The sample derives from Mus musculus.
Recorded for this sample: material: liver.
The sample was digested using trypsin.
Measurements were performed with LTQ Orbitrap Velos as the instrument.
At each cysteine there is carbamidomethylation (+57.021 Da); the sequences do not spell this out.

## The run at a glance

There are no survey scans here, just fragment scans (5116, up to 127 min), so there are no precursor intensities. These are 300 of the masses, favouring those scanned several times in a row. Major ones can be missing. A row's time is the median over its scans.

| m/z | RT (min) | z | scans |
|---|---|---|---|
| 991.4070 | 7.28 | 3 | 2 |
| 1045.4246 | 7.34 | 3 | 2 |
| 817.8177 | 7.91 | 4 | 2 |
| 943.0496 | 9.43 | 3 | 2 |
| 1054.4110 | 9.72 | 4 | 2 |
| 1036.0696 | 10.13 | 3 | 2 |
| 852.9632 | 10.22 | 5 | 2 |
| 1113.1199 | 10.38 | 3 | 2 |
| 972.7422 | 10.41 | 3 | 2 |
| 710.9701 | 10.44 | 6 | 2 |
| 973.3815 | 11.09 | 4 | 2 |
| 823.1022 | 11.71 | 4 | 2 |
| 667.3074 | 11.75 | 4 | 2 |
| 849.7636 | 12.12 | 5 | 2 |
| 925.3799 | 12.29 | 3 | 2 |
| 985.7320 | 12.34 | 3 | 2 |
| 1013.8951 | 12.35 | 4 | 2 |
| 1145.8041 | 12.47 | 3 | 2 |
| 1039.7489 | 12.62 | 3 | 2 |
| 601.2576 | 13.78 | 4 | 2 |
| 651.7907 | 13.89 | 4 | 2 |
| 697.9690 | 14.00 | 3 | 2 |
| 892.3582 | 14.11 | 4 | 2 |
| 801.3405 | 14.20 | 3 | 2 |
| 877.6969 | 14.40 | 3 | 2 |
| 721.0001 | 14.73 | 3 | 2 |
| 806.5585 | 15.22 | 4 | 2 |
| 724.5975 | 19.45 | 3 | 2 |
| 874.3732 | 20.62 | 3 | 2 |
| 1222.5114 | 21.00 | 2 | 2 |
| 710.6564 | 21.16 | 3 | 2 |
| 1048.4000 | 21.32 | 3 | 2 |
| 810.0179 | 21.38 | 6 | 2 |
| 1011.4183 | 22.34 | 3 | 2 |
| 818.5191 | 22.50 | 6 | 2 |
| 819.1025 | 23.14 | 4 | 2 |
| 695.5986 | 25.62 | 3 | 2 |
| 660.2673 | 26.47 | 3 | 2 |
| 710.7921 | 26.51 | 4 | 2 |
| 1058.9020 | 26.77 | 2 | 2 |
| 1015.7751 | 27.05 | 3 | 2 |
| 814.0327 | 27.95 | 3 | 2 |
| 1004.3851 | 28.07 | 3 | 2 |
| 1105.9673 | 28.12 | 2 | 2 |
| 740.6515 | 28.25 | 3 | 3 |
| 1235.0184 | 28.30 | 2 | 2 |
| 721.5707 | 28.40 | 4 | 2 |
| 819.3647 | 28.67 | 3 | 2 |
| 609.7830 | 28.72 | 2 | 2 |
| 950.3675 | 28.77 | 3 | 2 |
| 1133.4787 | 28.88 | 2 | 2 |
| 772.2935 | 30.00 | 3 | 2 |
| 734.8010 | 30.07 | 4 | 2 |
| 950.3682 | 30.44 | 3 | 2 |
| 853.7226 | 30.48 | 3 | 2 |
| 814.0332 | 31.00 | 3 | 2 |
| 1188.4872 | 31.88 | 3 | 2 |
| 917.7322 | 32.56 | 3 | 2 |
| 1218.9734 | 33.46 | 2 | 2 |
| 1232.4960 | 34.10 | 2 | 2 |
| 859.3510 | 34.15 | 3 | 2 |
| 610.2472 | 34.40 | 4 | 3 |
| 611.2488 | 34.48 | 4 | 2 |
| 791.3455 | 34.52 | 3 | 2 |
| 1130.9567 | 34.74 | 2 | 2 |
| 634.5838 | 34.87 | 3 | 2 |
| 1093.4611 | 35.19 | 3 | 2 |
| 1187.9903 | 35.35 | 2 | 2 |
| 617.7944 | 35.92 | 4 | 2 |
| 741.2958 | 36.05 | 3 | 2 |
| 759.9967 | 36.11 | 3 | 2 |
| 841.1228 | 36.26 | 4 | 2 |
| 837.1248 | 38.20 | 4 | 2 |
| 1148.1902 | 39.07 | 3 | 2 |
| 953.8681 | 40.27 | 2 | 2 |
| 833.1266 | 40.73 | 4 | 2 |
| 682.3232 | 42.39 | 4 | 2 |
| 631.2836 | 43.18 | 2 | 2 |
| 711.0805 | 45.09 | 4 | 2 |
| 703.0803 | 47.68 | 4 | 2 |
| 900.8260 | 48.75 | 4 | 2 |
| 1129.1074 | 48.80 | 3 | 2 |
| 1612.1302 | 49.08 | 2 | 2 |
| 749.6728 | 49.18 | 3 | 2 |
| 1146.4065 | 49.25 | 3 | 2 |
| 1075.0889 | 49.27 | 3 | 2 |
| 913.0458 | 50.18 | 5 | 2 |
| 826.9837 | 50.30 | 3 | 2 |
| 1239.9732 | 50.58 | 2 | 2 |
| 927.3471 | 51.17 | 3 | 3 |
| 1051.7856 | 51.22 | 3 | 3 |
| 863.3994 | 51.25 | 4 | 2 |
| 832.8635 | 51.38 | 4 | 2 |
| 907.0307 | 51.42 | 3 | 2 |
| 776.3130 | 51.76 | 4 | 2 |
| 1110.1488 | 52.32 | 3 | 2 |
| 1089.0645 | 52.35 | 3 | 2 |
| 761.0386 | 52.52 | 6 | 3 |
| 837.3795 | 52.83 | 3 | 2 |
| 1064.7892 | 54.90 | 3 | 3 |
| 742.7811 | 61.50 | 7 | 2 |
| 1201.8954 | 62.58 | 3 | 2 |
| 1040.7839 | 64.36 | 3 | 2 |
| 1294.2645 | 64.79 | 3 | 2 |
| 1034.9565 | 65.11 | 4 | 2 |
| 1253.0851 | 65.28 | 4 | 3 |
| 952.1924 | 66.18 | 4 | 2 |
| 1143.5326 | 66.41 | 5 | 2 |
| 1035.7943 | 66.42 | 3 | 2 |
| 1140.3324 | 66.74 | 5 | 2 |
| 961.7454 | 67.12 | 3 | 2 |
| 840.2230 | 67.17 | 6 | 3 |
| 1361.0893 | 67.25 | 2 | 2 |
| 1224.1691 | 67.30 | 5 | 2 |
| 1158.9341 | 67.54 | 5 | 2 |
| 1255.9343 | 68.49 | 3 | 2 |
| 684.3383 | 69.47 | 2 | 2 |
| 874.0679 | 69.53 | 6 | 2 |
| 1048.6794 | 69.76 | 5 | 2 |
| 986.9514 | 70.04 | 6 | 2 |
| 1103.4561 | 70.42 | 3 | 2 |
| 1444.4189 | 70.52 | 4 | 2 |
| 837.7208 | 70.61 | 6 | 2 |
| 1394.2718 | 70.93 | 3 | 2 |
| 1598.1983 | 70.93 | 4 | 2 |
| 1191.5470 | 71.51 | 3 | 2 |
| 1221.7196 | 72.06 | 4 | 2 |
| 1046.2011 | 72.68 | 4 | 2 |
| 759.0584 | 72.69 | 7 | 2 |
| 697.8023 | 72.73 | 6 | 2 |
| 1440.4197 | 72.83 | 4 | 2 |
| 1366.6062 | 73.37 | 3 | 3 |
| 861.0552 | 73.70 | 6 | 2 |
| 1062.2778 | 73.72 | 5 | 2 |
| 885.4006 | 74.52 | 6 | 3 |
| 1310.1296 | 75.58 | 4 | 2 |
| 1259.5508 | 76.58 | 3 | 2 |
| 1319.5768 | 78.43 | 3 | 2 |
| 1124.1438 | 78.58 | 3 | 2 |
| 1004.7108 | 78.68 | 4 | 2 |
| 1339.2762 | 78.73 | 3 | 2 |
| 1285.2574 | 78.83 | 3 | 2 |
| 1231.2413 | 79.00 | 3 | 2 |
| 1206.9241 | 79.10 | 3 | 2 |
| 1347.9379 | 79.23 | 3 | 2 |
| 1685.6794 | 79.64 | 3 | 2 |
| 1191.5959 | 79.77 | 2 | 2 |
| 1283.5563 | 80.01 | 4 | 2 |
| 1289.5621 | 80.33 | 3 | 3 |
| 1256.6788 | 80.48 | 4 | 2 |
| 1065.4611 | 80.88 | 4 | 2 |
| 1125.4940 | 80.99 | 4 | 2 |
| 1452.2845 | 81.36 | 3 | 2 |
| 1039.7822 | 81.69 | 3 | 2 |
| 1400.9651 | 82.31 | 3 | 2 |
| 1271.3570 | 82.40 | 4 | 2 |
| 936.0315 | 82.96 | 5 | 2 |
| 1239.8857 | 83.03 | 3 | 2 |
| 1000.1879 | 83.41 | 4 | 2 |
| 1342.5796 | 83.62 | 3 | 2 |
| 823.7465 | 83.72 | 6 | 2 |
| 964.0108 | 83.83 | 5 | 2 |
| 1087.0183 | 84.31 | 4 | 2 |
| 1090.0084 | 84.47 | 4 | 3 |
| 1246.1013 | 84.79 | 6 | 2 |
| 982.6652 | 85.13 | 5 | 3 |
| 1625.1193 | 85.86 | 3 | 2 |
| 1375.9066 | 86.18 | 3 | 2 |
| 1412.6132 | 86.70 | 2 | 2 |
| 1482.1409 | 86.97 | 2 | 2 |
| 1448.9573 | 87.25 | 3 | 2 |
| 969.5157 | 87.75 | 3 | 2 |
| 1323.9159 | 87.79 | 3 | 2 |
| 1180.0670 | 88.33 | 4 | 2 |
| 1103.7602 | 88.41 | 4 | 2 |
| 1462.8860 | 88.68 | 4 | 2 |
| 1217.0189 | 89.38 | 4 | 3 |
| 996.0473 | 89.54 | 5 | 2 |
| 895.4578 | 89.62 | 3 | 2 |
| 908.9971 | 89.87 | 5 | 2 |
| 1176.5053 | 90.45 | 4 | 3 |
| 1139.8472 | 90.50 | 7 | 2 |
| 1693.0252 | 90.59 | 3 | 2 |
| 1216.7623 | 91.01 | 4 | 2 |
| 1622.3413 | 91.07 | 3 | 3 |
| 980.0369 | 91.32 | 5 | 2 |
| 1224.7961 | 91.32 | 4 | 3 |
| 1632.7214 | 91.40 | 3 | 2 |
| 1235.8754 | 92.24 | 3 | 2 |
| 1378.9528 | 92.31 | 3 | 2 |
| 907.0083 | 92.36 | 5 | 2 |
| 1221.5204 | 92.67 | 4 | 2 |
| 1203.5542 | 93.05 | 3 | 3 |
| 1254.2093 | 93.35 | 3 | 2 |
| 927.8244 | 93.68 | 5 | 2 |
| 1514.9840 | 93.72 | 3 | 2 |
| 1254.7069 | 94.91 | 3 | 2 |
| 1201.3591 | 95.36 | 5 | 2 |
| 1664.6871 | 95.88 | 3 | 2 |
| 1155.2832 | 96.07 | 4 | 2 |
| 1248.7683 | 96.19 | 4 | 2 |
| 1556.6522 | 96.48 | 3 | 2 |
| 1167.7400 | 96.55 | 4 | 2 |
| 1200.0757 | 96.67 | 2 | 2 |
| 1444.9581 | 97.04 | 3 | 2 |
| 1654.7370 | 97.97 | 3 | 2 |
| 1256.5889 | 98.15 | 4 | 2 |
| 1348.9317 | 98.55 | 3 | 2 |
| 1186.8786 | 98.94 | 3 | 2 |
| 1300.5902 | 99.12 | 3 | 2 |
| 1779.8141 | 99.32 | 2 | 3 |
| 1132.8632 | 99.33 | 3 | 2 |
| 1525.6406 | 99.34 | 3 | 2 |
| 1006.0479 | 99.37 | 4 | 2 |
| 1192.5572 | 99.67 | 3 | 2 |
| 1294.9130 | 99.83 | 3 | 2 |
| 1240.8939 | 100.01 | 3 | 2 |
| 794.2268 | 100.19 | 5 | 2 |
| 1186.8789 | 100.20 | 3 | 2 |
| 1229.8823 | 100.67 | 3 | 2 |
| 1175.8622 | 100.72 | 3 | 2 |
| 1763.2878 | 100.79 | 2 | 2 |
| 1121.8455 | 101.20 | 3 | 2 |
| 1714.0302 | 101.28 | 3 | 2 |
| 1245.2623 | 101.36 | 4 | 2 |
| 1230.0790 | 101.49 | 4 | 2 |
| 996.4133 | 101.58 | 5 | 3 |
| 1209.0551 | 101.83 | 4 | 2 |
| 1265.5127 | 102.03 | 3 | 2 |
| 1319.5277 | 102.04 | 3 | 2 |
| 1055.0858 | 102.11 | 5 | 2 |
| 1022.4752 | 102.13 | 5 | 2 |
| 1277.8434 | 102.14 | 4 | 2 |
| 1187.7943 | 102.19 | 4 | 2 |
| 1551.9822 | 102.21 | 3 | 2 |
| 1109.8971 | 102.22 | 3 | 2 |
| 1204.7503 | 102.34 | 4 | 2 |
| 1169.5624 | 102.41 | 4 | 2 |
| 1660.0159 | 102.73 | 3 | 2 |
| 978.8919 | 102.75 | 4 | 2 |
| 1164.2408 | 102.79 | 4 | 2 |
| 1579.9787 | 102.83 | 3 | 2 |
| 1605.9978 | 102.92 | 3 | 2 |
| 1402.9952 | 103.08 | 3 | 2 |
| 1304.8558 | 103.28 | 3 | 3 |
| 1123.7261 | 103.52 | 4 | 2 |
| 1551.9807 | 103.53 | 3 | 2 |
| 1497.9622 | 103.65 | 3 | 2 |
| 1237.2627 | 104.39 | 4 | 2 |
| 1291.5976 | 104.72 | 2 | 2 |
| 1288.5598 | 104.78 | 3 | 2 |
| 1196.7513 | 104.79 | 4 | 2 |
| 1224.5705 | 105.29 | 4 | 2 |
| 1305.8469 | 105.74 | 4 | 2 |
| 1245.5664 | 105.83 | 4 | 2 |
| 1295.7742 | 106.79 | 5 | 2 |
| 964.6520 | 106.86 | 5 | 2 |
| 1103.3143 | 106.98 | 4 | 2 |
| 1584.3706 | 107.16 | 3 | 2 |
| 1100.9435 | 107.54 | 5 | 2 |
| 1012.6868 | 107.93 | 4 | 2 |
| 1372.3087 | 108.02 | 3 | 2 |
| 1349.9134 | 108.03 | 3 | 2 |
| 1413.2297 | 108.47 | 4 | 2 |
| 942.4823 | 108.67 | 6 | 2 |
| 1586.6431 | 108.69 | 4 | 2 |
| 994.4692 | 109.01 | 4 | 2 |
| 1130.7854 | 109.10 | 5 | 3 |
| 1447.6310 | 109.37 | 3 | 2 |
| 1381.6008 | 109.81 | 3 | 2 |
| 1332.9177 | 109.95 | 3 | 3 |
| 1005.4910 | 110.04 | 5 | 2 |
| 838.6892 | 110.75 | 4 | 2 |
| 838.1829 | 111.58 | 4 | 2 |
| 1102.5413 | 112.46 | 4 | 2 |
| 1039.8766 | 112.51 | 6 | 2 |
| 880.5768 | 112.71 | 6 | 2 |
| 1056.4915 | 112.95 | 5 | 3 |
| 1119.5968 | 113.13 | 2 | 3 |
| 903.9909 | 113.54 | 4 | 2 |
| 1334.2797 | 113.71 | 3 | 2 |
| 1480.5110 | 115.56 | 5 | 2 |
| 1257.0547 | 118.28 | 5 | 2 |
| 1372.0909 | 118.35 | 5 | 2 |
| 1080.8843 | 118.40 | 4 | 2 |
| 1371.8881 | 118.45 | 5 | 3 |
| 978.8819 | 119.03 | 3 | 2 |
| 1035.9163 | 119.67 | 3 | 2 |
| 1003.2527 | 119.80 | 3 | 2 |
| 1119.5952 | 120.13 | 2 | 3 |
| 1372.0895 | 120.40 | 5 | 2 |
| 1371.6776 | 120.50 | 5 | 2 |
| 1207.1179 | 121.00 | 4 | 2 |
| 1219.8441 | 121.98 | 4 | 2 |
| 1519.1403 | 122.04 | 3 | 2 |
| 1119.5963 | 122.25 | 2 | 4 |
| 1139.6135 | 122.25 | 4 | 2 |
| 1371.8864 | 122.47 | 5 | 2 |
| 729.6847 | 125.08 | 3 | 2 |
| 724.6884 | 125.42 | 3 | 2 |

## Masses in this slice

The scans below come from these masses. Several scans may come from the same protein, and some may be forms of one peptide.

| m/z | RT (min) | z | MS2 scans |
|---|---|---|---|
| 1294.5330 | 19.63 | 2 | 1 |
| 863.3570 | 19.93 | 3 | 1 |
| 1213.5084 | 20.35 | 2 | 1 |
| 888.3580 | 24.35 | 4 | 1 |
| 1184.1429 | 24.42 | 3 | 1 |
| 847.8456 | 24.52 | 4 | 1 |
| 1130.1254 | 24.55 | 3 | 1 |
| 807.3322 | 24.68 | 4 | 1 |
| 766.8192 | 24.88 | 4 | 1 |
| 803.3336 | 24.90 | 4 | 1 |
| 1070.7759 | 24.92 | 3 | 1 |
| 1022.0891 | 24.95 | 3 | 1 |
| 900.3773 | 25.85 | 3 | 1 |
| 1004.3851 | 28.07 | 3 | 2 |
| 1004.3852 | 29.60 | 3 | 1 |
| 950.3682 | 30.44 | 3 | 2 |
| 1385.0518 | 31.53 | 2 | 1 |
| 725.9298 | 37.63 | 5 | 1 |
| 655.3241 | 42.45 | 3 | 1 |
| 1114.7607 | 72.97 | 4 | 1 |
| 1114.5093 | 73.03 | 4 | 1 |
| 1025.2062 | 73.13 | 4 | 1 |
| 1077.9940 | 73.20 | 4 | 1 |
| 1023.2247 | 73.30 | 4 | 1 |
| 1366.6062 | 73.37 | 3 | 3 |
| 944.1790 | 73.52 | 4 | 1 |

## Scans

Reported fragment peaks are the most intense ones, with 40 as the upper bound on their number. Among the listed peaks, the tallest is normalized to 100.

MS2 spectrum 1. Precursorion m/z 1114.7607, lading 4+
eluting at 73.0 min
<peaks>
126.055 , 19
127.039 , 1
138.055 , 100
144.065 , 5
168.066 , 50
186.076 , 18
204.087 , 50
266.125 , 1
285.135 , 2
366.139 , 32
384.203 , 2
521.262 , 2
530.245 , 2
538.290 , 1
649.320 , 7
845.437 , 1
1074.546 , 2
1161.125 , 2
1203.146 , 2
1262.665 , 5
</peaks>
Likeliest peptide: FHVHQPVTQPFLQVTNTTVK, glycosylated (about 2134 Da of glycan, composition uncertain), taking the precursor as the M+1 isotope peak
Confidence: good, 90%
Protein: Isoform 3 of Cell adhesion molecule CEACAM1 (Ceacam1, P31809-3)
Ion assignments: 138.055 oxonium HexNAc fragment, 144.065 oxonium HexNAc fragment, 168.066 oxonium HexNAc-2H2O, 186.076 oxonium HexNAc-H2O, 204.087 oxonium HexNAc, 266.125 internal HQ, 285.135 b(2), 366.139 oxonium HexHexNAc, 384.203 b(3), 521.262 b(4), 649.320 b(5), 845.437 b(7), 1074.546 b(9), 1161.125 Y0^2, 1262.665 Y1^2

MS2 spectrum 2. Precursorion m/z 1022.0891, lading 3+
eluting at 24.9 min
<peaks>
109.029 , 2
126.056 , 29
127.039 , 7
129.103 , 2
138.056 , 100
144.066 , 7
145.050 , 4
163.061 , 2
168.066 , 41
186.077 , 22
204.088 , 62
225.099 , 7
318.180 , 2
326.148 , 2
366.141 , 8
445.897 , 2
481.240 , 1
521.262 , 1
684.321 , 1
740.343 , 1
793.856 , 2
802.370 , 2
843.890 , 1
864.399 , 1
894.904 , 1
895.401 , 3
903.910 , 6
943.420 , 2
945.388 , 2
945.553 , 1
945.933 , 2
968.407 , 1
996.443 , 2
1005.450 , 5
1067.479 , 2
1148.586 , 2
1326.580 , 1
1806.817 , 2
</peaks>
Likeliest peptide: SHTN(HexNAc4Hex4)TSHVMQYGNK
Confidence: good, 90%
Protein: Legumain (Lgmn, O89017)
Ion assignments: 129.103 y(1)-H2O, 138.056 oxonium HexNAc fragment, 144.066 oxonium HexNAc fragment, 168.066 oxonium HexNAc-2H2O, 186.077 oxonium HexNAc-H2O, 204.088 oxonium HexNAc, 225.099 b(2), 318.180 y(3), 326.148 b(3), 366.141 oxonium HexHexNAc, 481.240 y(4), 740.343 y(6), 802.370 Y0^2, 864.399 b(8), 903.910 Y1^2, 1005.450 Y2^2, 1806.817 Y1

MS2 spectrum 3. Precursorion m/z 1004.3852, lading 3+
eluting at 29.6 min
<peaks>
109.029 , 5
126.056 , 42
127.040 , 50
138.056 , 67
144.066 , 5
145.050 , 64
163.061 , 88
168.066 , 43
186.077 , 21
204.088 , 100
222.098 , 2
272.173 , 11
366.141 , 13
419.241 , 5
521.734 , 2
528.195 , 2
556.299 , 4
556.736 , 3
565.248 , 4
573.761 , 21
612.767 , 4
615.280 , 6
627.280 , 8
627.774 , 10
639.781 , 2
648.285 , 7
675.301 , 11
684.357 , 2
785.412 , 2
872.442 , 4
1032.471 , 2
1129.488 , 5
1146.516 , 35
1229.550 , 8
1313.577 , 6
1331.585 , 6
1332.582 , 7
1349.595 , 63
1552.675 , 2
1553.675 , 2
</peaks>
Likeliest peptide: N(HexNAc2Hex9)CSTQHFPR
Confidence: good, 90%
Protein: Histidine-rich glycoprotein (Hrg, Q9ESB3)
Ion assignments: 138.056 oxonium HexNAc fragment, 144.066 oxonium HexNAc fragment, 168.066 oxonium HexNAc-2H2O, 186.077 oxonium HexNAc-H2O, 204.088 oxonium HexNAc, 272.173 y(2), 366.141 oxonium HexHexNAc, 419.241 y(3), 528.195 oxonium Hex2HexNAc, 556.299 y(4), 573.761 Y0^2, 675.301 Y1^2, 684.357 y(5), 785.412 y(6), 872.442 y(7), 1032.471 y(8), 1146.516 Y0, 1349.595 Y1, 1552.675 Y2, 1553.675 Y2 13C

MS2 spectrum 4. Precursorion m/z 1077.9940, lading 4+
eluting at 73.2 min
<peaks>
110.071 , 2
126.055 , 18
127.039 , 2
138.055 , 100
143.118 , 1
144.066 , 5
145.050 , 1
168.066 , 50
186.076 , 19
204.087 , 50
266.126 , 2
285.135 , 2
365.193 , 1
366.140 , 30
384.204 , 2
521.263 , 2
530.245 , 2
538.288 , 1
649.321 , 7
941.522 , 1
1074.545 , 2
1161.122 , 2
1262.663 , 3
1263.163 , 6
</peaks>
Likeliest peptide: FHVHQPVTQPFLQVTN(HexNAc5Hex6)TTVK
Confidence: good, 90%
Protein: Isoform 3 of Cell adhesion molecule CEACAM1 (Ceacam1, P31809-3)
Ion assignments: 110.071 immonium H, 138.055 oxonium HexNAc fragment, 144.066 oxonium HexNAc fragment, 168.066 oxonium HexNAc-2H2O, 186.076 oxonium HexNAc-H2O, 204.087 oxonium HexNAc, 266.126 internal HQ, 285.135 b(2), 365.193 internal VHQ, 366.140 oxonium HexHexNAc, 384.204 b(3), 521.263 b(4), 649.321 b(5), 1074.545 b(9), 1161.122 Y0^2, 1262.663 Y1^2, 1263.163 Y1^2 13C

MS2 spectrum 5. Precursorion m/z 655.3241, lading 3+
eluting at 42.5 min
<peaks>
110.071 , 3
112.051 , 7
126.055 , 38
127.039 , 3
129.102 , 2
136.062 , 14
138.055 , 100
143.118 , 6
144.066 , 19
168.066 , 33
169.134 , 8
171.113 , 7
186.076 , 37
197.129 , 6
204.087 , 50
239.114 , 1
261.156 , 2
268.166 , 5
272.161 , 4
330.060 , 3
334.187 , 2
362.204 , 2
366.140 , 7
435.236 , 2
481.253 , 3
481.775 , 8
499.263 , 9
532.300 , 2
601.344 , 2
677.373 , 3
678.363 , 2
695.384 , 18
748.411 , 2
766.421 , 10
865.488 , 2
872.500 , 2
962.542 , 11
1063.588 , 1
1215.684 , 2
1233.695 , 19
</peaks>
Likeliest peptide: GLTPVAPVHTNK with O-linked sugar of composition HexNAc2Hex2 (+730.264 Da) (unlocalised)
Confidence: good, 90%
Protein: Putative divalent cation/proton antiporter TMEM165 (Tmem165, P52875)
Ion assignments: 110.071 immonium H, 129.102 y(1)-H2O, 138.055 oxonium HexNAc fragment, 143.118 a(2), 144.066 oxonium HexNAc fragment, 168.066 oxonium HexNAc-2H2O, 169.134 internal PV-CO, 171.113 b(2), 186.076 oxonium HexNAc-H2O, 197.129 internal PV, 204.087 oxonium HexNAc, 239.114 internal HT, 261.156 y(2), 268.166 internal PVA, 272.161 b(3), 334.187 internal PVH, 362.204 y(3), 366.140 oxonium HexHexNAc, 435.236 internal PVHT, 481.253 y(4)-H2O, 481.775 y(9)^2, 499.263 y(4), 532.300 y(10)^2, 601.344 internal PVAPVH, 677.373 y(6)-H2O, 678.363 y(6)-NH3, 695.384 y(6), 748.411 y(7)-H2O, 766.421 y(7), 865.488 y(8), 872.500 b(9), 962.542 y(9), 1063.588 y(10), 1233.695 Y0

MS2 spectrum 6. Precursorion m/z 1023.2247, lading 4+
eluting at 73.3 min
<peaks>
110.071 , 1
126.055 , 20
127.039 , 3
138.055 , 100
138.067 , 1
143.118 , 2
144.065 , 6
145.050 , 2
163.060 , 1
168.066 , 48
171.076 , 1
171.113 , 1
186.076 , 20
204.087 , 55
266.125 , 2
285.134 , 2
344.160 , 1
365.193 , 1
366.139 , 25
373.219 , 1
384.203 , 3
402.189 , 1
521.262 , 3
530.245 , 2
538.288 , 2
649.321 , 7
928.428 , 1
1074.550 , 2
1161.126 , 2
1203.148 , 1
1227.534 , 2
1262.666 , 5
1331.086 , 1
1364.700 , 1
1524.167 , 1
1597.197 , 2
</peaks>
Likeliest peptide: FHVHQPVTQPFLQVTNTTVK plus an N-glycan near 1769 Da; its composition is open
Confidence: good, 90%
Protein: Isoform 3 of Cell adhesion molecule CEACAM1 (Ceacam1, P31809-3)
Ion assignments: 110.071 immonium H, 138.055 oxonium HexNAc fragment, 144.065 oxonium HexNAc fragment, 168.066 oxonium HexNAc-2H2O, 186.076 oxonium HexNAc-H2O, 204.087 oxonium HexNAc, 266.125 internal HQ, 285.134 b(2), 365.193 internal VHQ, 366.139 oxonium HexHexNAc, 384.203 b(3), 521.262 b(4), 649.321 b(5), 1074.550 b(9), 1161.126 Y0^2, 1262.666 Y1^2

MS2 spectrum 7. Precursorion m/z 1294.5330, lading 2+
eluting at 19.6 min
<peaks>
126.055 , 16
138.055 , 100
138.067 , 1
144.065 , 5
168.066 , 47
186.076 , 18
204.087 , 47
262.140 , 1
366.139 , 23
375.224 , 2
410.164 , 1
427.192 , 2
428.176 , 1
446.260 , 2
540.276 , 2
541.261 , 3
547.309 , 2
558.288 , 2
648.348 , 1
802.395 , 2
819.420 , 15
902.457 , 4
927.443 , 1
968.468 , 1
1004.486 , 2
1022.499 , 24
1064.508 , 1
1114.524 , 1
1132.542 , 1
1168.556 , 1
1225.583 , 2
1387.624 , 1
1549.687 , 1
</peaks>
Likeliest peptide: GN(HexNAc4Hex5Fuc1)TTAIDK
Confidence: good, 90%
Protein: Isoform 3 of Cell adhesion molecule CEACAM1 (Ceacam1, P31809-3) (or a close relative)
Ion assignments: 138.055 oxonium HexNAc fragment, 144.065 oxonium HexNAc fragment, 168.066 oxonium HexNAc-2H2O, 186.076 oxonium HexNAc-H2O, 204.087 oxonium HexNAc, 262.140 y(2), 366.139 oxonium HexHexNAc, 375.224 y(3), 427.192 b(5)-H2O, 428.176 b(5)-NH3, 446.260 y(4), 540.276 b(6)-H2O, 541.261 b(6)-NH3, 547.309 y(5), 558.288 b(6), 819.420 Y0, 1022.499 Y1, 1168.556 Y1+Fuc, 1225.583 Y2, 1387.624 Y3, 1549.687 Y4

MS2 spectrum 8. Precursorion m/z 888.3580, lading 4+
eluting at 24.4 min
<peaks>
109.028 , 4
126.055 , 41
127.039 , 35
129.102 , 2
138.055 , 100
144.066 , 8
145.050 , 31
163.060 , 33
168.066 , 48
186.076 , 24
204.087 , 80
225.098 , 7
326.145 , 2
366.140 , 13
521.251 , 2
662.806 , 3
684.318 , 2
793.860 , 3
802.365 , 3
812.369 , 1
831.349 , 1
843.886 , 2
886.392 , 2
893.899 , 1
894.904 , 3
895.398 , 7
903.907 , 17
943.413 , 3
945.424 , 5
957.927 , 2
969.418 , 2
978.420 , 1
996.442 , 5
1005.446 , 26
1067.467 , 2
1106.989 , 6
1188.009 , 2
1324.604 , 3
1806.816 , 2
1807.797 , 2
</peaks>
Likeliest peptide: unassigned

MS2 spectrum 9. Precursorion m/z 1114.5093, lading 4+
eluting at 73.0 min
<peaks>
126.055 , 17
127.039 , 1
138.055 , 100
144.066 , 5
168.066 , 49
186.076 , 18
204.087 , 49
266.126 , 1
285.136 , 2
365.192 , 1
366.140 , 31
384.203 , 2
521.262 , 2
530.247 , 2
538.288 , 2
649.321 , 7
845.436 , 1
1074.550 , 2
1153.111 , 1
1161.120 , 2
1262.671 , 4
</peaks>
Likeliest peptide: FHVHQPVTQPFLQVTNTTVK carrying about 2134 Da of N-glycan of unsettled composition
Confidence: good, 90%
Protein: Isoform 3 of Cell adhesion molecule CEACAM1 (Ceacam1, P31809-3)
Ion assignments: 138.055 oxonium HexNAc fragment, 144.066 oxonium HexNAc fragment, 168.066 oxonium HexNAc-2H2O, 186.076 oxonium HexNAc-H2O, 204.087 oxonium HexNAc, 266.126 internal HQ, 285.136 b(2), 365.192 internal VHQ, 366.140 oxonium HexHexNAc, 384.203 b(3), 521.262 b(4), 649.321 b(5), 845.436 b(7), 1074.550 b(9), 1161.120 Y0^2, 1262.671 Y1^2

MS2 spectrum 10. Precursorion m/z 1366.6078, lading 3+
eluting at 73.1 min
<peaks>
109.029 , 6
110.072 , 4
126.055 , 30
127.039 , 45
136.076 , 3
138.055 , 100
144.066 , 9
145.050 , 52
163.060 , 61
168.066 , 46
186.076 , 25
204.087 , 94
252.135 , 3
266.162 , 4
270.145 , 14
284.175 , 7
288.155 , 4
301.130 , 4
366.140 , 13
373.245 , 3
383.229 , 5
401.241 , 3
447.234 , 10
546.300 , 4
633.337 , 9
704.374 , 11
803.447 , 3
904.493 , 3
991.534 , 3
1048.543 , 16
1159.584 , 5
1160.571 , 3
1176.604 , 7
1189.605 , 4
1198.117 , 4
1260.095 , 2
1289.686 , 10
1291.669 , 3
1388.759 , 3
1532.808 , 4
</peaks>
Likeliest peptide: not identified

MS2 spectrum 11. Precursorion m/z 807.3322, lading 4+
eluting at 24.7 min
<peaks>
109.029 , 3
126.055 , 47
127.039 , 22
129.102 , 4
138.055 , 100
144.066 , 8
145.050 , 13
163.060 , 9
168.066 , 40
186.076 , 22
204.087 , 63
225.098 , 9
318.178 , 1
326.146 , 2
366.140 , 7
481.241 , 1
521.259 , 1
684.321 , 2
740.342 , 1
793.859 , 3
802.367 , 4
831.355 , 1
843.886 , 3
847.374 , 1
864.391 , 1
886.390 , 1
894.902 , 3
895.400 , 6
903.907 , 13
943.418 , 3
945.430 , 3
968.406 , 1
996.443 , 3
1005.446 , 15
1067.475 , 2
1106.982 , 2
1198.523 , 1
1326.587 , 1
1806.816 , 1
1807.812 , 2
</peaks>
Likeliest peptide: SHTN(HexNAc4Hex5)TSHVMQYGNK
Confidence: good, 90%
Protein: Legumain (Lgmn, O89017)
Ion assignments: 129.102 y(1)-H2O, 138.055 oxonium HexNAc fragment, 144.066 oxonium HexNAc fragment, 168.066 oxonium HexNAc-2H2O, 186.076 oxonium HexNAc-H2O, 204.087 oxonium HexNAc, 225.098 b(2), 318.178 y(3), 326.146 b(3), 366.140 oxonium HexHexNAc, 481.241 y(4), 740.342 y(6), 802.367 Y0^2, 847.374 b(8)-NH3, 864.391 b(8), 903.907 Y1^2, 1005.446 Y2^2, 1806.816 Y1, 1807.812 Y1 13C

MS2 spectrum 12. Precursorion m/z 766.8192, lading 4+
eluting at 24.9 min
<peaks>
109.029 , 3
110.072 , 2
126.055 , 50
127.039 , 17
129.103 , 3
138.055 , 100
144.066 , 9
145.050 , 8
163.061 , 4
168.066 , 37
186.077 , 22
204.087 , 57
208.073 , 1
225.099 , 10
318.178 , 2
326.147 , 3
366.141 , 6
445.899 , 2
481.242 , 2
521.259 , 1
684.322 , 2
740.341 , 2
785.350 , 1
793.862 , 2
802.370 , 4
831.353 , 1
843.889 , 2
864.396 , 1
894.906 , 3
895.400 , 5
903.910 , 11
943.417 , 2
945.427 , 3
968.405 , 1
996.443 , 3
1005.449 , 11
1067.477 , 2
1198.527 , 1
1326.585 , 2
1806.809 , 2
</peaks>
Likeliest peptide: SHTN(HexNAc4Hex4)TSHVMQYGNK
Confidence: good, 90%
Protein: Legumain (Lgmn, O89017)
Ion assignments: 110.072 immonium H, 129.103 y(1)-H2O, 138.055 oxonium HexNAc fragment, 144.066 oxonium HexNAc fragment, 168.066 oxonium HexNAc-2H2O, 186.077 oxonium HexNAc-H2O, 204.087 oxonium HexNAc, 225.099 b(2), 318.178 y(3), 326.147 b(3), 366.141 oxonium HexHexNAc, 481.242 y(4), 740.341 y(6), 802.370 Y0^2, 864.396 b(8), 903.910 Y1^2, 1005.449 Y2^2, 1806.809 Y1

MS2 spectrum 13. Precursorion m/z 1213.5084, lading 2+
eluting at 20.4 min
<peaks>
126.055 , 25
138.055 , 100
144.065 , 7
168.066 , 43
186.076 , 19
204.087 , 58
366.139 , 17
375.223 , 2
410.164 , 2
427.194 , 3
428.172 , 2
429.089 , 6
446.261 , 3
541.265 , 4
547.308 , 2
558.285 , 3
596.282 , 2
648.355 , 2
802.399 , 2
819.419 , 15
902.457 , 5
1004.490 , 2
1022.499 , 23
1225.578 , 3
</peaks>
Likeliest peptide: GNTTAIDK carrying about 1607 Da of N-glycan of unsettled composition
Confidence: good, 90%
Protein: Isoform 3 of Cell adhesion molecule CEACAM1 (Ceacam1, P31809-3) (or a close relative)
Ion assignments: 138.055 oxonium HexNAc fragment, 144.065 oxonium HexNAc fragment, 168.066 oxonium HexNAc-2H2O, 186.076 oxonium HexNAc-H2O, 204.087 oxonium HexNAc, 366.139 oxonium HexHexNAc, 375.223 y(3), 427.194 b(5)-H2O, 446.261 y(4), 541.265 b(6)-NH3, 547.308 y(5), 558.285 b(6), 648.355 y(6), 819.419 Y0, 1022.499 Y1, 1225.578 Y2

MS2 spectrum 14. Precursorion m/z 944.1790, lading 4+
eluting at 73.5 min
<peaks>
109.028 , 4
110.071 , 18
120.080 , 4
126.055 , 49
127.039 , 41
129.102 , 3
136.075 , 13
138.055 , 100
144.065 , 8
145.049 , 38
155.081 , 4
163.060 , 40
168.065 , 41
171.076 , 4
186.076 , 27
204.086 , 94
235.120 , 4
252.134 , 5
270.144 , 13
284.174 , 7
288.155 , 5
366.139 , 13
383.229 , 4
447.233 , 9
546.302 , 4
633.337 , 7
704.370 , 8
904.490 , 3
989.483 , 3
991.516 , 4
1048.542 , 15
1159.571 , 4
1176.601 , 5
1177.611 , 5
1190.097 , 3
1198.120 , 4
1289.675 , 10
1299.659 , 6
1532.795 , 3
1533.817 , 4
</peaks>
Likeliest peptide: VSTLYANN(HexNAc2Hex6)GSVLQGSTVASVYHK
Confidence: good, 90%
Protein: Serum paraoxonase/lactonase 3 (Pon3, Q62087)
Ion assignments: 110.071 immonium H, 129.102 y(1)-H2O, 136.075 immonium Y, 138.055 oxonium HexNAc fragment, 144.065 oxonium HexNAc fragment, 168.065 oxonium HexNAc-2H2O, 186.076 oxonium HexNAc-H2O, 204.086 oxonium HexNAc, 270.144 b(3)-H2O, 284.174 y(2), 288.155 b(3), 366.139 oxonium HexHexNAc, 383.229 b(4)-H2O, 447.233 y(3), 546.302 y(4), 633.337 y(5), 704.370 y(6), 904.490 y(8), 989.483 b(10)-H2O, 991.516 y(9), 1048.542 y(10), 1159.571 y(11)-NH3, 1176.601 y(11), 1177.611 y(11) 13C, 1198.120 Y0^2, 1289.675 y(12), 1299.659 Y1^2, 1532.795 y(15)

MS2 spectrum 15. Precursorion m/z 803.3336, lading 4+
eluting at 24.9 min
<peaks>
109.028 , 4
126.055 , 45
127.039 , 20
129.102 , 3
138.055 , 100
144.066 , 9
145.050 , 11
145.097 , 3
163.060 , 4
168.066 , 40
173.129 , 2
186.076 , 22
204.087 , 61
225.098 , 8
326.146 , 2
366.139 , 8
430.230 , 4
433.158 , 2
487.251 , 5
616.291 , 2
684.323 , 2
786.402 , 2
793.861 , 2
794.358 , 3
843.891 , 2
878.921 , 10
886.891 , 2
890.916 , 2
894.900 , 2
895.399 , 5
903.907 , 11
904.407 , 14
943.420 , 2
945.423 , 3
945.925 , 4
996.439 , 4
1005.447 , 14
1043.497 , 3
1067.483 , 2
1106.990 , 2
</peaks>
Likeliest peptide: not identified

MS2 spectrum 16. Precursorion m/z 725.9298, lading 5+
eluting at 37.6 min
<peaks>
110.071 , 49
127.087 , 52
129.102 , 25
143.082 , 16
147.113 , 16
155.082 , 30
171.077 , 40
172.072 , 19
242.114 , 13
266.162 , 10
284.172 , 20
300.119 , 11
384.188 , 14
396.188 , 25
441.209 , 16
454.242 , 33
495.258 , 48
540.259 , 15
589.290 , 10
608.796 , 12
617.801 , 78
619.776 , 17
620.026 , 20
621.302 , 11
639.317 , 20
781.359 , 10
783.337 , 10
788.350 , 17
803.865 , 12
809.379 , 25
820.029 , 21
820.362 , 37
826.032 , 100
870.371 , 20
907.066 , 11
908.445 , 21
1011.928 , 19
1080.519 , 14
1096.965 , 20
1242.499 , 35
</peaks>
Likeliest peptide: GPP(ox)GAVGSP(ox)GVNGAP(ox)GEAGRDGNP(ox)GSDGPP(ox)GRDGQP(ox)GHK
Confidence: speculative, 35%
Protein: Collagen alpha-2(I) chain (Col1a2, Q01149), if the peptide is right
Ion assignments: 110.071 immonium H, 127.087 a(2), 129.102 y(1)-H2O, 143.082 internal P(ox)G-CO, 147.113 y(1), 155.082 b(2), 171.077 internal P(ox)G, 172.072 internal NG, 242.114 internal QP(ox), 266.162 y(2)-H2O, 284.172 y(2), 300.119 internal P(ox)GE, 384.188 internal P(ox)GVN, 396.188 b(5), 441.209 internal P(ox)GVNG, 454.242 y(4), 495.258 b(6), 589.290 y(11)^2, 608.796 y(12)-H2O^2, 617.801 y(12)^2, 621.302 b(8)-H2O, 788.350 y(24)^3, 803.865 y(16)^2, 809.379 b(10), 826.032 y(25)^3, 908.445 b(11), 1080.519 y(10)

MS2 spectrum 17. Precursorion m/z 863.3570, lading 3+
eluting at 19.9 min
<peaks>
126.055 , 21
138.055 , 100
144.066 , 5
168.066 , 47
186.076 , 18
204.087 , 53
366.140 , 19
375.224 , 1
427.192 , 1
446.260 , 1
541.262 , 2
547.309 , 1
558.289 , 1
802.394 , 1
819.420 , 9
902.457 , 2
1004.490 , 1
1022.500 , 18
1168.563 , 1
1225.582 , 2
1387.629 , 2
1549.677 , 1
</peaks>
Likeliest peptide: GN(HexNAc4Hex5Fuc1)TTAIDK
Confidence: good, 90%
Protein: Isoform 3 of Cell adhesion molecule CEACAM1 (Ceacam1, P31809-3) (or a close relative)
Ion assignments: 138.055 oxonium HexNAc fragment, 144.066 oxonium HexNAc fragment, 168.066 oxonium HexNAc-2H2O, 186.076 oxonium HexNAc-H2O, 204.087 oxonium HexNAc, 366.140 oxonium HexHexNAc, 375.224 y(3), 427.192 b(5)-H2O, 446.260 y(4), 541.262 b(6)-NH3, 547.309 y(5), 558.289 b(6), 819.420 Y0, 1022.500 Y1, 1168.563 Y1+Fuc, 1225.582 Y2, 1387.629 Y3, 1549.677 Y4

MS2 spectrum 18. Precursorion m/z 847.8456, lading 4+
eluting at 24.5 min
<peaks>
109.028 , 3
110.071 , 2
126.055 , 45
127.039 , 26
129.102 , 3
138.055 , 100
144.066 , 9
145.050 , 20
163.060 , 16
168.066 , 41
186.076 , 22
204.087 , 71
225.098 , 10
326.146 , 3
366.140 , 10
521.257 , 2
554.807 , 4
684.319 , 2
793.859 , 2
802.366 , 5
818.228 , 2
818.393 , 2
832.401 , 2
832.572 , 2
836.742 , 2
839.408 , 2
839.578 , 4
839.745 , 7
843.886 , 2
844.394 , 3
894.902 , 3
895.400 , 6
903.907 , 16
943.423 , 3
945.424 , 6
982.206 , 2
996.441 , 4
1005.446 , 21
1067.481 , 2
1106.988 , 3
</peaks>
Likeliest peptide: SHTN(HexNAc4Hex6)TSHVMQYGNK
Confidence: good, 90%
Protein: Legumain (Lgmn, O89017)
Ion assignments: 110.071 immonium H, 129.102 y(1)-H2O, 138.055 oxonium HexNAc fragment, 144.066 oxonium HexNAc fragment, 168.066 oxonium HexNAc-2H2O, 186.076 oxonium HexNAc-H2O, 204.087 oxonium HexNAc, 225.098 b(2), 326.146 b(3), 366.140 oxonium HexHexNAc, 802.366 Y0^2, 839.408 y(7), 903.907 Y1^2, 1005.446 Y2^2

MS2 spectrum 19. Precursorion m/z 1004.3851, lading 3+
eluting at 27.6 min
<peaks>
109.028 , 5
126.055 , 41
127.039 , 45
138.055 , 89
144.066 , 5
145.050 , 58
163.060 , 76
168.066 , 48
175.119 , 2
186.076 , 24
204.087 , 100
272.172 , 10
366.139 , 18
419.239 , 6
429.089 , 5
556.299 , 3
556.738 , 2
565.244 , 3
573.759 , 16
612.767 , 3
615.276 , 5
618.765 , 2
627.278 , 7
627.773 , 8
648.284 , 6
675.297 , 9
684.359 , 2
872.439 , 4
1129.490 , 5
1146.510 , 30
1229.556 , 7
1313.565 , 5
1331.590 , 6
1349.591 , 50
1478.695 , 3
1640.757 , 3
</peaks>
Likeliest peptide: N(HexNAc2Hex9)CSTQHFPR
Confidence: good, 90%
Protein: Histidine-rich glycoprotein (Hrg, Q9ESB3)
Ion assignments: 138.055 oxonium HexNAc fragment, 144.066 oxonium HexNAc fragment, 168.066 oxonium HexNAc-2H2O, 175.119 y(1), 186.076 oxonium HexNAc-H2O, 204.087 oxonium HexNAc, 272.172 y(2), 366.139 oxonium HexHexNAc, 419.239 y(3), 556.299 y(4), 573.759 Y0^2, 675.297 Y1^2, 684.359 y(5), 872.439 y(7), 1146.510 Y0, 1349.591 Y1

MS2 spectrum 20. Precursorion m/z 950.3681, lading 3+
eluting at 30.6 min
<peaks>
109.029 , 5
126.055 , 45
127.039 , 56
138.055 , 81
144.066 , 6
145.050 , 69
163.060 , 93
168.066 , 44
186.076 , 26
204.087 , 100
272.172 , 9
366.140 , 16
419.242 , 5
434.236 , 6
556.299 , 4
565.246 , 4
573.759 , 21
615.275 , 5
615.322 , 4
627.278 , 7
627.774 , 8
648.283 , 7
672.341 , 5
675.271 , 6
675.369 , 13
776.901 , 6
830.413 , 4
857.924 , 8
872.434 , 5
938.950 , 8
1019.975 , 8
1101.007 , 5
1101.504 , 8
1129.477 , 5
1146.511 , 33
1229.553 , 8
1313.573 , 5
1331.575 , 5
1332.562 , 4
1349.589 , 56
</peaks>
Likeliest peptide: N(HexNAc2Hex8)CSTQHFPR
Confidence: good, 90%
Protein: Histidine-rich glycoprotein (Hrg, Q9ESB3)
Ion assignments: 138.055 oxonium HexNAc fragment, 144.066 oxonium HexNAc fragment, 168.066 oxonium HexNAc-2H2O, 186.076 oxonium HexNAc-H2O, 204.087 oxonium HexNAc, 272.172 y(2), 366.140 oxonium HexHexNAc, 419.242 y(3), 556.299 y(4), 573.759 Y0^2, 872.434 y(7), 1146.511 Y0, 1349.589 Y1

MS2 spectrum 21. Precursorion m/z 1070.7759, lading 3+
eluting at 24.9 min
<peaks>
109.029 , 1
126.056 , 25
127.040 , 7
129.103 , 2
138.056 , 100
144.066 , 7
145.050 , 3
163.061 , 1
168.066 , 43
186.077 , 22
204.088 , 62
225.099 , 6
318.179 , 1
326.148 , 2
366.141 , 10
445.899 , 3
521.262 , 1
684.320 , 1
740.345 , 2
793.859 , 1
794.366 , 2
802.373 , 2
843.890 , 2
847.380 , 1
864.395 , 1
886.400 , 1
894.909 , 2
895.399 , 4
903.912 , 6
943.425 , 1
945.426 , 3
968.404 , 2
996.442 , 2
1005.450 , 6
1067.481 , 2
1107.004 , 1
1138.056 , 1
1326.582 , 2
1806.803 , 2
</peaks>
Likeliest peptide: SHTNTSHVMQYGNK carrying about 1607 Da of N-glycan of unsettled composition
Confidence: good, 90%
Protein: Legumain (Lgmn, O89017)
Ion assignments: 129.103 y(1)-H2O, 138.056 oxonium HexNAc fragment, 144.066 oxonium HexNAc fragment, 168.066 oxonium HexNAc-2H2O, 186.077 oxonium HexNAc-H2O, 204.088 oxonium HexNAc, 225.099 b(2), 318.179 y(3), 326.148 b(3), 366.141 oxonium HexHexNAc, 740.345 y(6), 802.373 Y0^2, 847.380 b(8)-NH3, 864.395 b(8), 903.912 Y1^2, 1005.450 Y2^2, 1806.803 Y1

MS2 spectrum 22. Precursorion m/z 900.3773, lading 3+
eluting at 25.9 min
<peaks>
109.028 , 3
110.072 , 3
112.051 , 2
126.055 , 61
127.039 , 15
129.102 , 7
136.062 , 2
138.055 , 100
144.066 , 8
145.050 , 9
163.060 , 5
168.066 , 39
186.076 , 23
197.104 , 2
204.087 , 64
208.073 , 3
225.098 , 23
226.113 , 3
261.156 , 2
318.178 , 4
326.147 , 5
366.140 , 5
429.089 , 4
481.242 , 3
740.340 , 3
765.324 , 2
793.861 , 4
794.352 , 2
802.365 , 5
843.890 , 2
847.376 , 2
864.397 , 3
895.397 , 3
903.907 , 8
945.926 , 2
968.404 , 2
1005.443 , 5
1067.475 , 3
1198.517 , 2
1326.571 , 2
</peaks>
Likeliest peptide: SHTN(HexNAc3Hex3)TSHVMQYGNK
Confidence: good, 90%
Protein: Legumain (Lgmn, O89017)
Ion assignments: 110.072 immonium H, 129.102 y(1)-H2O, 138.055 oxonium HexNAc fragment, 144.066 oxonium HexNAc fragment, 168.066 oxonium HexNAc-2H2O, 186.076 oxonium HexNAc-H2O, 197.104 a(2), 204.087 oxonium HexNAc, 225.098 b(2), 261.156 y(2), 318.178 y(3), 326.147 b(3), 366.140 oxonium HexHexNAc, 481.242 y(4), 740.340 y(6), 765.324 b(7), 802.365 Y0^2, 847.376 b(8)-NH3, 864.397 b(8), 903.907 Y1^2, 1005.443 Y2^2

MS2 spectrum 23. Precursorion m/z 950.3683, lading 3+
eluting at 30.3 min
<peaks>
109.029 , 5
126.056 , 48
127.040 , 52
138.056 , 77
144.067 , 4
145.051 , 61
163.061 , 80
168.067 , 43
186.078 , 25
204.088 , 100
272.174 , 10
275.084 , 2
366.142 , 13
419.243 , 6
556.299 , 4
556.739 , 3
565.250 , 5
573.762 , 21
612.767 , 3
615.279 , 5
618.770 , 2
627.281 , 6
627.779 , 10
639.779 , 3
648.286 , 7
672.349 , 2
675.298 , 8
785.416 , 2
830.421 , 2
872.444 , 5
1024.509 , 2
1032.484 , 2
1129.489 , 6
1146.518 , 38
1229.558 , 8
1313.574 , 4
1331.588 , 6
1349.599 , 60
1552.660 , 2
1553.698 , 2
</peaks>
Likeliest peptide: N(HexNAc2Hex8)CSTQHFPR
Confidence: good, 90%
Protein: Histidine-rich glycoprotein (Hrg, Q9ESB3)
Ion assignments: 138.056 oxonium HexNAc fragment, 144.067 oxonium HexNAc fragment, 168.067 oxonium HexNAc-2H2O, 186.078 oxonium HexNAc-H2O, 204.088 oxonium HexNAc, 272.174 y(2), 275.084 b(2), 366.142 oxonium HexHexNAc, 419.243 y(3), 556.299 y(4), 573.762 Y0^2, 675.298 Y1^2, 785.416 y(6), 872.444 y(7), 1032.484 y(8), 1146.518 Y0, 1349.599 Y1, 1552.660 Y2

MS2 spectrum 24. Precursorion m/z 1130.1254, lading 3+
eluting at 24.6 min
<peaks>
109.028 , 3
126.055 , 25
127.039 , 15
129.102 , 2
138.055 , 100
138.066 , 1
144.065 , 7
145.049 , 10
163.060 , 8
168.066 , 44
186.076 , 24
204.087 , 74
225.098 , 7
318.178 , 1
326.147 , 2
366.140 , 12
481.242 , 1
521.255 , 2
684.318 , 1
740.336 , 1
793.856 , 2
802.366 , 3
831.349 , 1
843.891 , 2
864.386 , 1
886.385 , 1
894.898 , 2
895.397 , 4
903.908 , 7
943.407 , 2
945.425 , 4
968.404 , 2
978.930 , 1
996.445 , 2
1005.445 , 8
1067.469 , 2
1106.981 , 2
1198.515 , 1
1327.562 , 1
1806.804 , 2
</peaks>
Likeliest peptide: SHTN(HexNAc4Hex6)TSHVMQYGNK
Confidence: good, 90%
Protein: Legumain (Lgmn, O89017)
Ion assignments: 129.102 y(1)-H2O, 138.055 oxonium HexNAc fragment, 144.065 oxonium HexNAc fragment, 168.066 oxonium HexNAc-2H2O, 186.076 oxonium HexNAc-H2O, 204.087 oxonium HexNAc, 225.098 b(2), 318.178 y(3), 326.147 b(3), 366.140 oxonium HexHexNAc, 481.242 y(4), 740.336 y(6), 802.366 Y0^2, 864.386 b(8), 903.908 Y1^2, 1005.445 Y2^2, 1806.804 Y1

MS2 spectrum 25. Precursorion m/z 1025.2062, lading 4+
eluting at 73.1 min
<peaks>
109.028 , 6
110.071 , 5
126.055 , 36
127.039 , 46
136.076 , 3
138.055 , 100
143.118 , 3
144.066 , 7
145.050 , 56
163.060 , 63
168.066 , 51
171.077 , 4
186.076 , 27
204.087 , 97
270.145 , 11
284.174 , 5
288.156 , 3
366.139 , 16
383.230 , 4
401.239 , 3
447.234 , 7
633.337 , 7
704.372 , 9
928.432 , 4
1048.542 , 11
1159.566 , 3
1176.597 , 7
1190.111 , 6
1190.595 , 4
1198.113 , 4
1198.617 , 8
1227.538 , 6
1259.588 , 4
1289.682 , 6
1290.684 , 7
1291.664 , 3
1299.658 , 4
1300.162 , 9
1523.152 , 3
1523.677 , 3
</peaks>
Likeliest peptide: VSTLYANN(HexNAc2Hex8)GSVLQGSTVASVYHK
Confidence: good, 90%
Protein: Serum paraoxonase/lactonase 3 (Pon3, Q62087)
Ion assignments: 110.071 immonium H, 136.076 immonium Y, 138.055 oxonium HexNAc fragment, 144.066 oxonium HexNAc fragment, 168.066 oxonium HexNAc-2H2O, 186.076 oxonium HexNAc-H2O, 204.087 oxonium HexNAc, 270.145 b(3)-H2O, 284.174 y(2), 288.156 b(3), 366.139 oxonium HexHexNAc, 383.230 b(4)-H2O, 401.239 b(4), 447.234 y(3), 633.337 y(5), 704.372 y(6), 1048.542 y(10), 1159.566 y(11)-NH3, 1176.597 y(11), 1198.113 Y0^2, 1198.617 Y0^2 13C, 1289.682 y(12), 1290.684 y(12) 13C, 1299.658 Y1^2, 1300.162 Y1^2 13C

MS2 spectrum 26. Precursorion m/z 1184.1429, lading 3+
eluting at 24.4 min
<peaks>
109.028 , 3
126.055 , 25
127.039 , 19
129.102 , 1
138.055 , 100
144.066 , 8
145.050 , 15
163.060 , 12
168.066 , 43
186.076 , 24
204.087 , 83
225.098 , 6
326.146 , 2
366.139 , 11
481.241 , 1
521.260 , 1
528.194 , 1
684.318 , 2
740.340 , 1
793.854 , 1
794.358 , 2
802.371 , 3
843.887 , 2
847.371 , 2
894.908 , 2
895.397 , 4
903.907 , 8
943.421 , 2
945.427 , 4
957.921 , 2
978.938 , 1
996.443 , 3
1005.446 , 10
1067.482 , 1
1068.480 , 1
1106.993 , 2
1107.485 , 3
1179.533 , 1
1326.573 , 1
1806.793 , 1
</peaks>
Likeliest peptide: SHTN(HexNAc4Hex7)TSHVMQYGNK
Confidence: good, 90%
Protein: Legumain (Lgmn, O89017)
Ion assignments: 129.102 y(1)-H2O, 138.055 oxonium HexNAc fragment, 144.066 oxonium HexNAc fragment, 168.066 oxonium HexNAc-2H2O, 186.076 oxonium HexNAc-H2O, 204.087 oxonium HexNAc, 225.098 b(2), 326.146 b(3), 366.139 oxonium HexHexNAc, 481.241 y(4), 528.194 oxonium Hex2HexNAc, 740.340 y(6), 802.371 Y0^2, 847.371 b(8)-NH3, 903.907 Y1^2, 1005.446 Y2^2, 1326.573 b(12)-NH3, 1806.793 Y1

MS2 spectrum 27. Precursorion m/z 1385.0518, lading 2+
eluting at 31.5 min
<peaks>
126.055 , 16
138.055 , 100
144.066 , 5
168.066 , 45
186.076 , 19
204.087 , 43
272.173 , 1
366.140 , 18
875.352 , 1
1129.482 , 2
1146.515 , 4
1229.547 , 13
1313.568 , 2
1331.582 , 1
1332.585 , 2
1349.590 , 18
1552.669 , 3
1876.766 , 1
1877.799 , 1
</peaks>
Likeliest peptide: no reliable match

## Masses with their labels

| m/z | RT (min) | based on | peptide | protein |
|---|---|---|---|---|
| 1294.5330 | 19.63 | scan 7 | GN(HexNAc4Hex5Fuc1)TTAIDK | Ceacam1 (or a close relative) |
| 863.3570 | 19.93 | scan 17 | GN(HexNAc4Hex5Fuc1)TTAIDK | Ceacam1 (or a close relative) |
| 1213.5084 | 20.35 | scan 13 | GNTTAIDK carrying about 1607 Da of N-glycan of unsettled composition | Ceacam1 (or a close relative) |
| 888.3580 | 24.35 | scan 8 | unknown | - |
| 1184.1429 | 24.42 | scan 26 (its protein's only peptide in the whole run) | SHTN(HexNAc4Hex7)TSHVMQYGNK | Lgmn (rests on one peptide) |
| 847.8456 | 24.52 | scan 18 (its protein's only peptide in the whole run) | SHTN(HexNAc4Hex6)TSHVMQYGNK | Lgmn (rests on one peptide) |
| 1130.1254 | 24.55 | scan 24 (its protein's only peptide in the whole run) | SHTN(HexNAc4Hex6)TSHVMQYGNK | Lgmn (rests on one peptide) |
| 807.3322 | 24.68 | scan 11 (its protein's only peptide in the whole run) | SHTN(HexNAc4Hex5)TSHVMQYGNK | Lgmn (rests on one peptide) |
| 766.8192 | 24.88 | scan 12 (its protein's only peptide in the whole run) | SHTN(HexNAc4Hex4)TSHVMQYGNK | Lgmn (rests on one peptide) |
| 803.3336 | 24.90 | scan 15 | unknown | - |
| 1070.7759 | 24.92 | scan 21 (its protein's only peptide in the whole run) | SHTNTSHVMQYGNK carrying about 1607 Da of N-glycan of unsettled composition | Lgmn (rests on one peptide) |
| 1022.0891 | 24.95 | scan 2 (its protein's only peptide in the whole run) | SHTN(HexNAc4Hex4)TSHVMQYGNK | Lgmn (rests on one peptide) |
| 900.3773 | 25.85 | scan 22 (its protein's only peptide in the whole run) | SHTN(HexNAc3Hex3)TSHVMQYGNK | Lgmn (rests on one peptide) |
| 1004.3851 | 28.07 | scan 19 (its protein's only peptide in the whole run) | N(HexNAc2Hex9)CSTQHFPR | Hrg (rests on one peptide) |
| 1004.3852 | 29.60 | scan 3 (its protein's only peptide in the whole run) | N(HexNAc2Hex9)CSTQHFPR | Hrg (rests on one peptide) |
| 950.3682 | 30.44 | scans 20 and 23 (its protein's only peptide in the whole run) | N(HexNAc2Hex8)CSTQHFPR | Hrg (rests on one peptide) |
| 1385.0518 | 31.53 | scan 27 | unknown | - |
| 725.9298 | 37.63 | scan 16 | GPP(ox)GAVGSP(ox)GVNGAP(ox)GEAGRDGNP(ox)GSDGPP(ox)GRDGQP(ox)GHK (only a guess) | Col1a2, if the peptide is right |
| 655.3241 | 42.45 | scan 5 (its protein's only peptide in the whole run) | GLTPVAPVHTNK and O-linked sugar of composition HexNAc2Hex2 (+730.264 Da), position not fixed by the fragments | Tmem165 (rests on one peptide) |
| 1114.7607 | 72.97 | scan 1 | FHVHQPVTQPFLQVTNTTVK, glycosylated (about 2134 Da of glycan, composition uncertain), taking the precursor as the M+1 isotope peak | Ceacam1 |
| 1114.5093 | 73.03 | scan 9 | FHVHQPVTQPFLQVTNTTVK, glycosylated (about 2134 Da of glycan, composition uncertain) | Ceacam1 |
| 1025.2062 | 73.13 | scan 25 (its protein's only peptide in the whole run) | VSTLYANN(HexNAc2Hex8)GSVLQGSTVASVYHK | Pon3 (rests on one peptide) |
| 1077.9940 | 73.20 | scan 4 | FHVHQPVTQPFLQVTN(HexNAc5Hex6)TTVK | Ceacam1 |
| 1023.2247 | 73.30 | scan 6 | FHVHQPVTQPFLQVTNTTVK with an N-glycan of about 1769 Da, composition not settled | Ceacam1 |
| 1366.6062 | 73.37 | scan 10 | unknown | - |
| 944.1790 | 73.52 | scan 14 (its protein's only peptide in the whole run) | VSTLYANN(HexNAc2Hex6)GSVLQGSTVASVYHK | Pon3 (rests on one peptide) |

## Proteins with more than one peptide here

- Scans 1, 4, 6, 7, 9, 13 and 17: 2 peptides of Isoform 3 of Cell adhesion molecule CEACAM1 (Ceacam1, P31809-3). These scans cover residues 70-77 and 138-157 of its 341 residues. 1 of the peptides could also come from a close relative.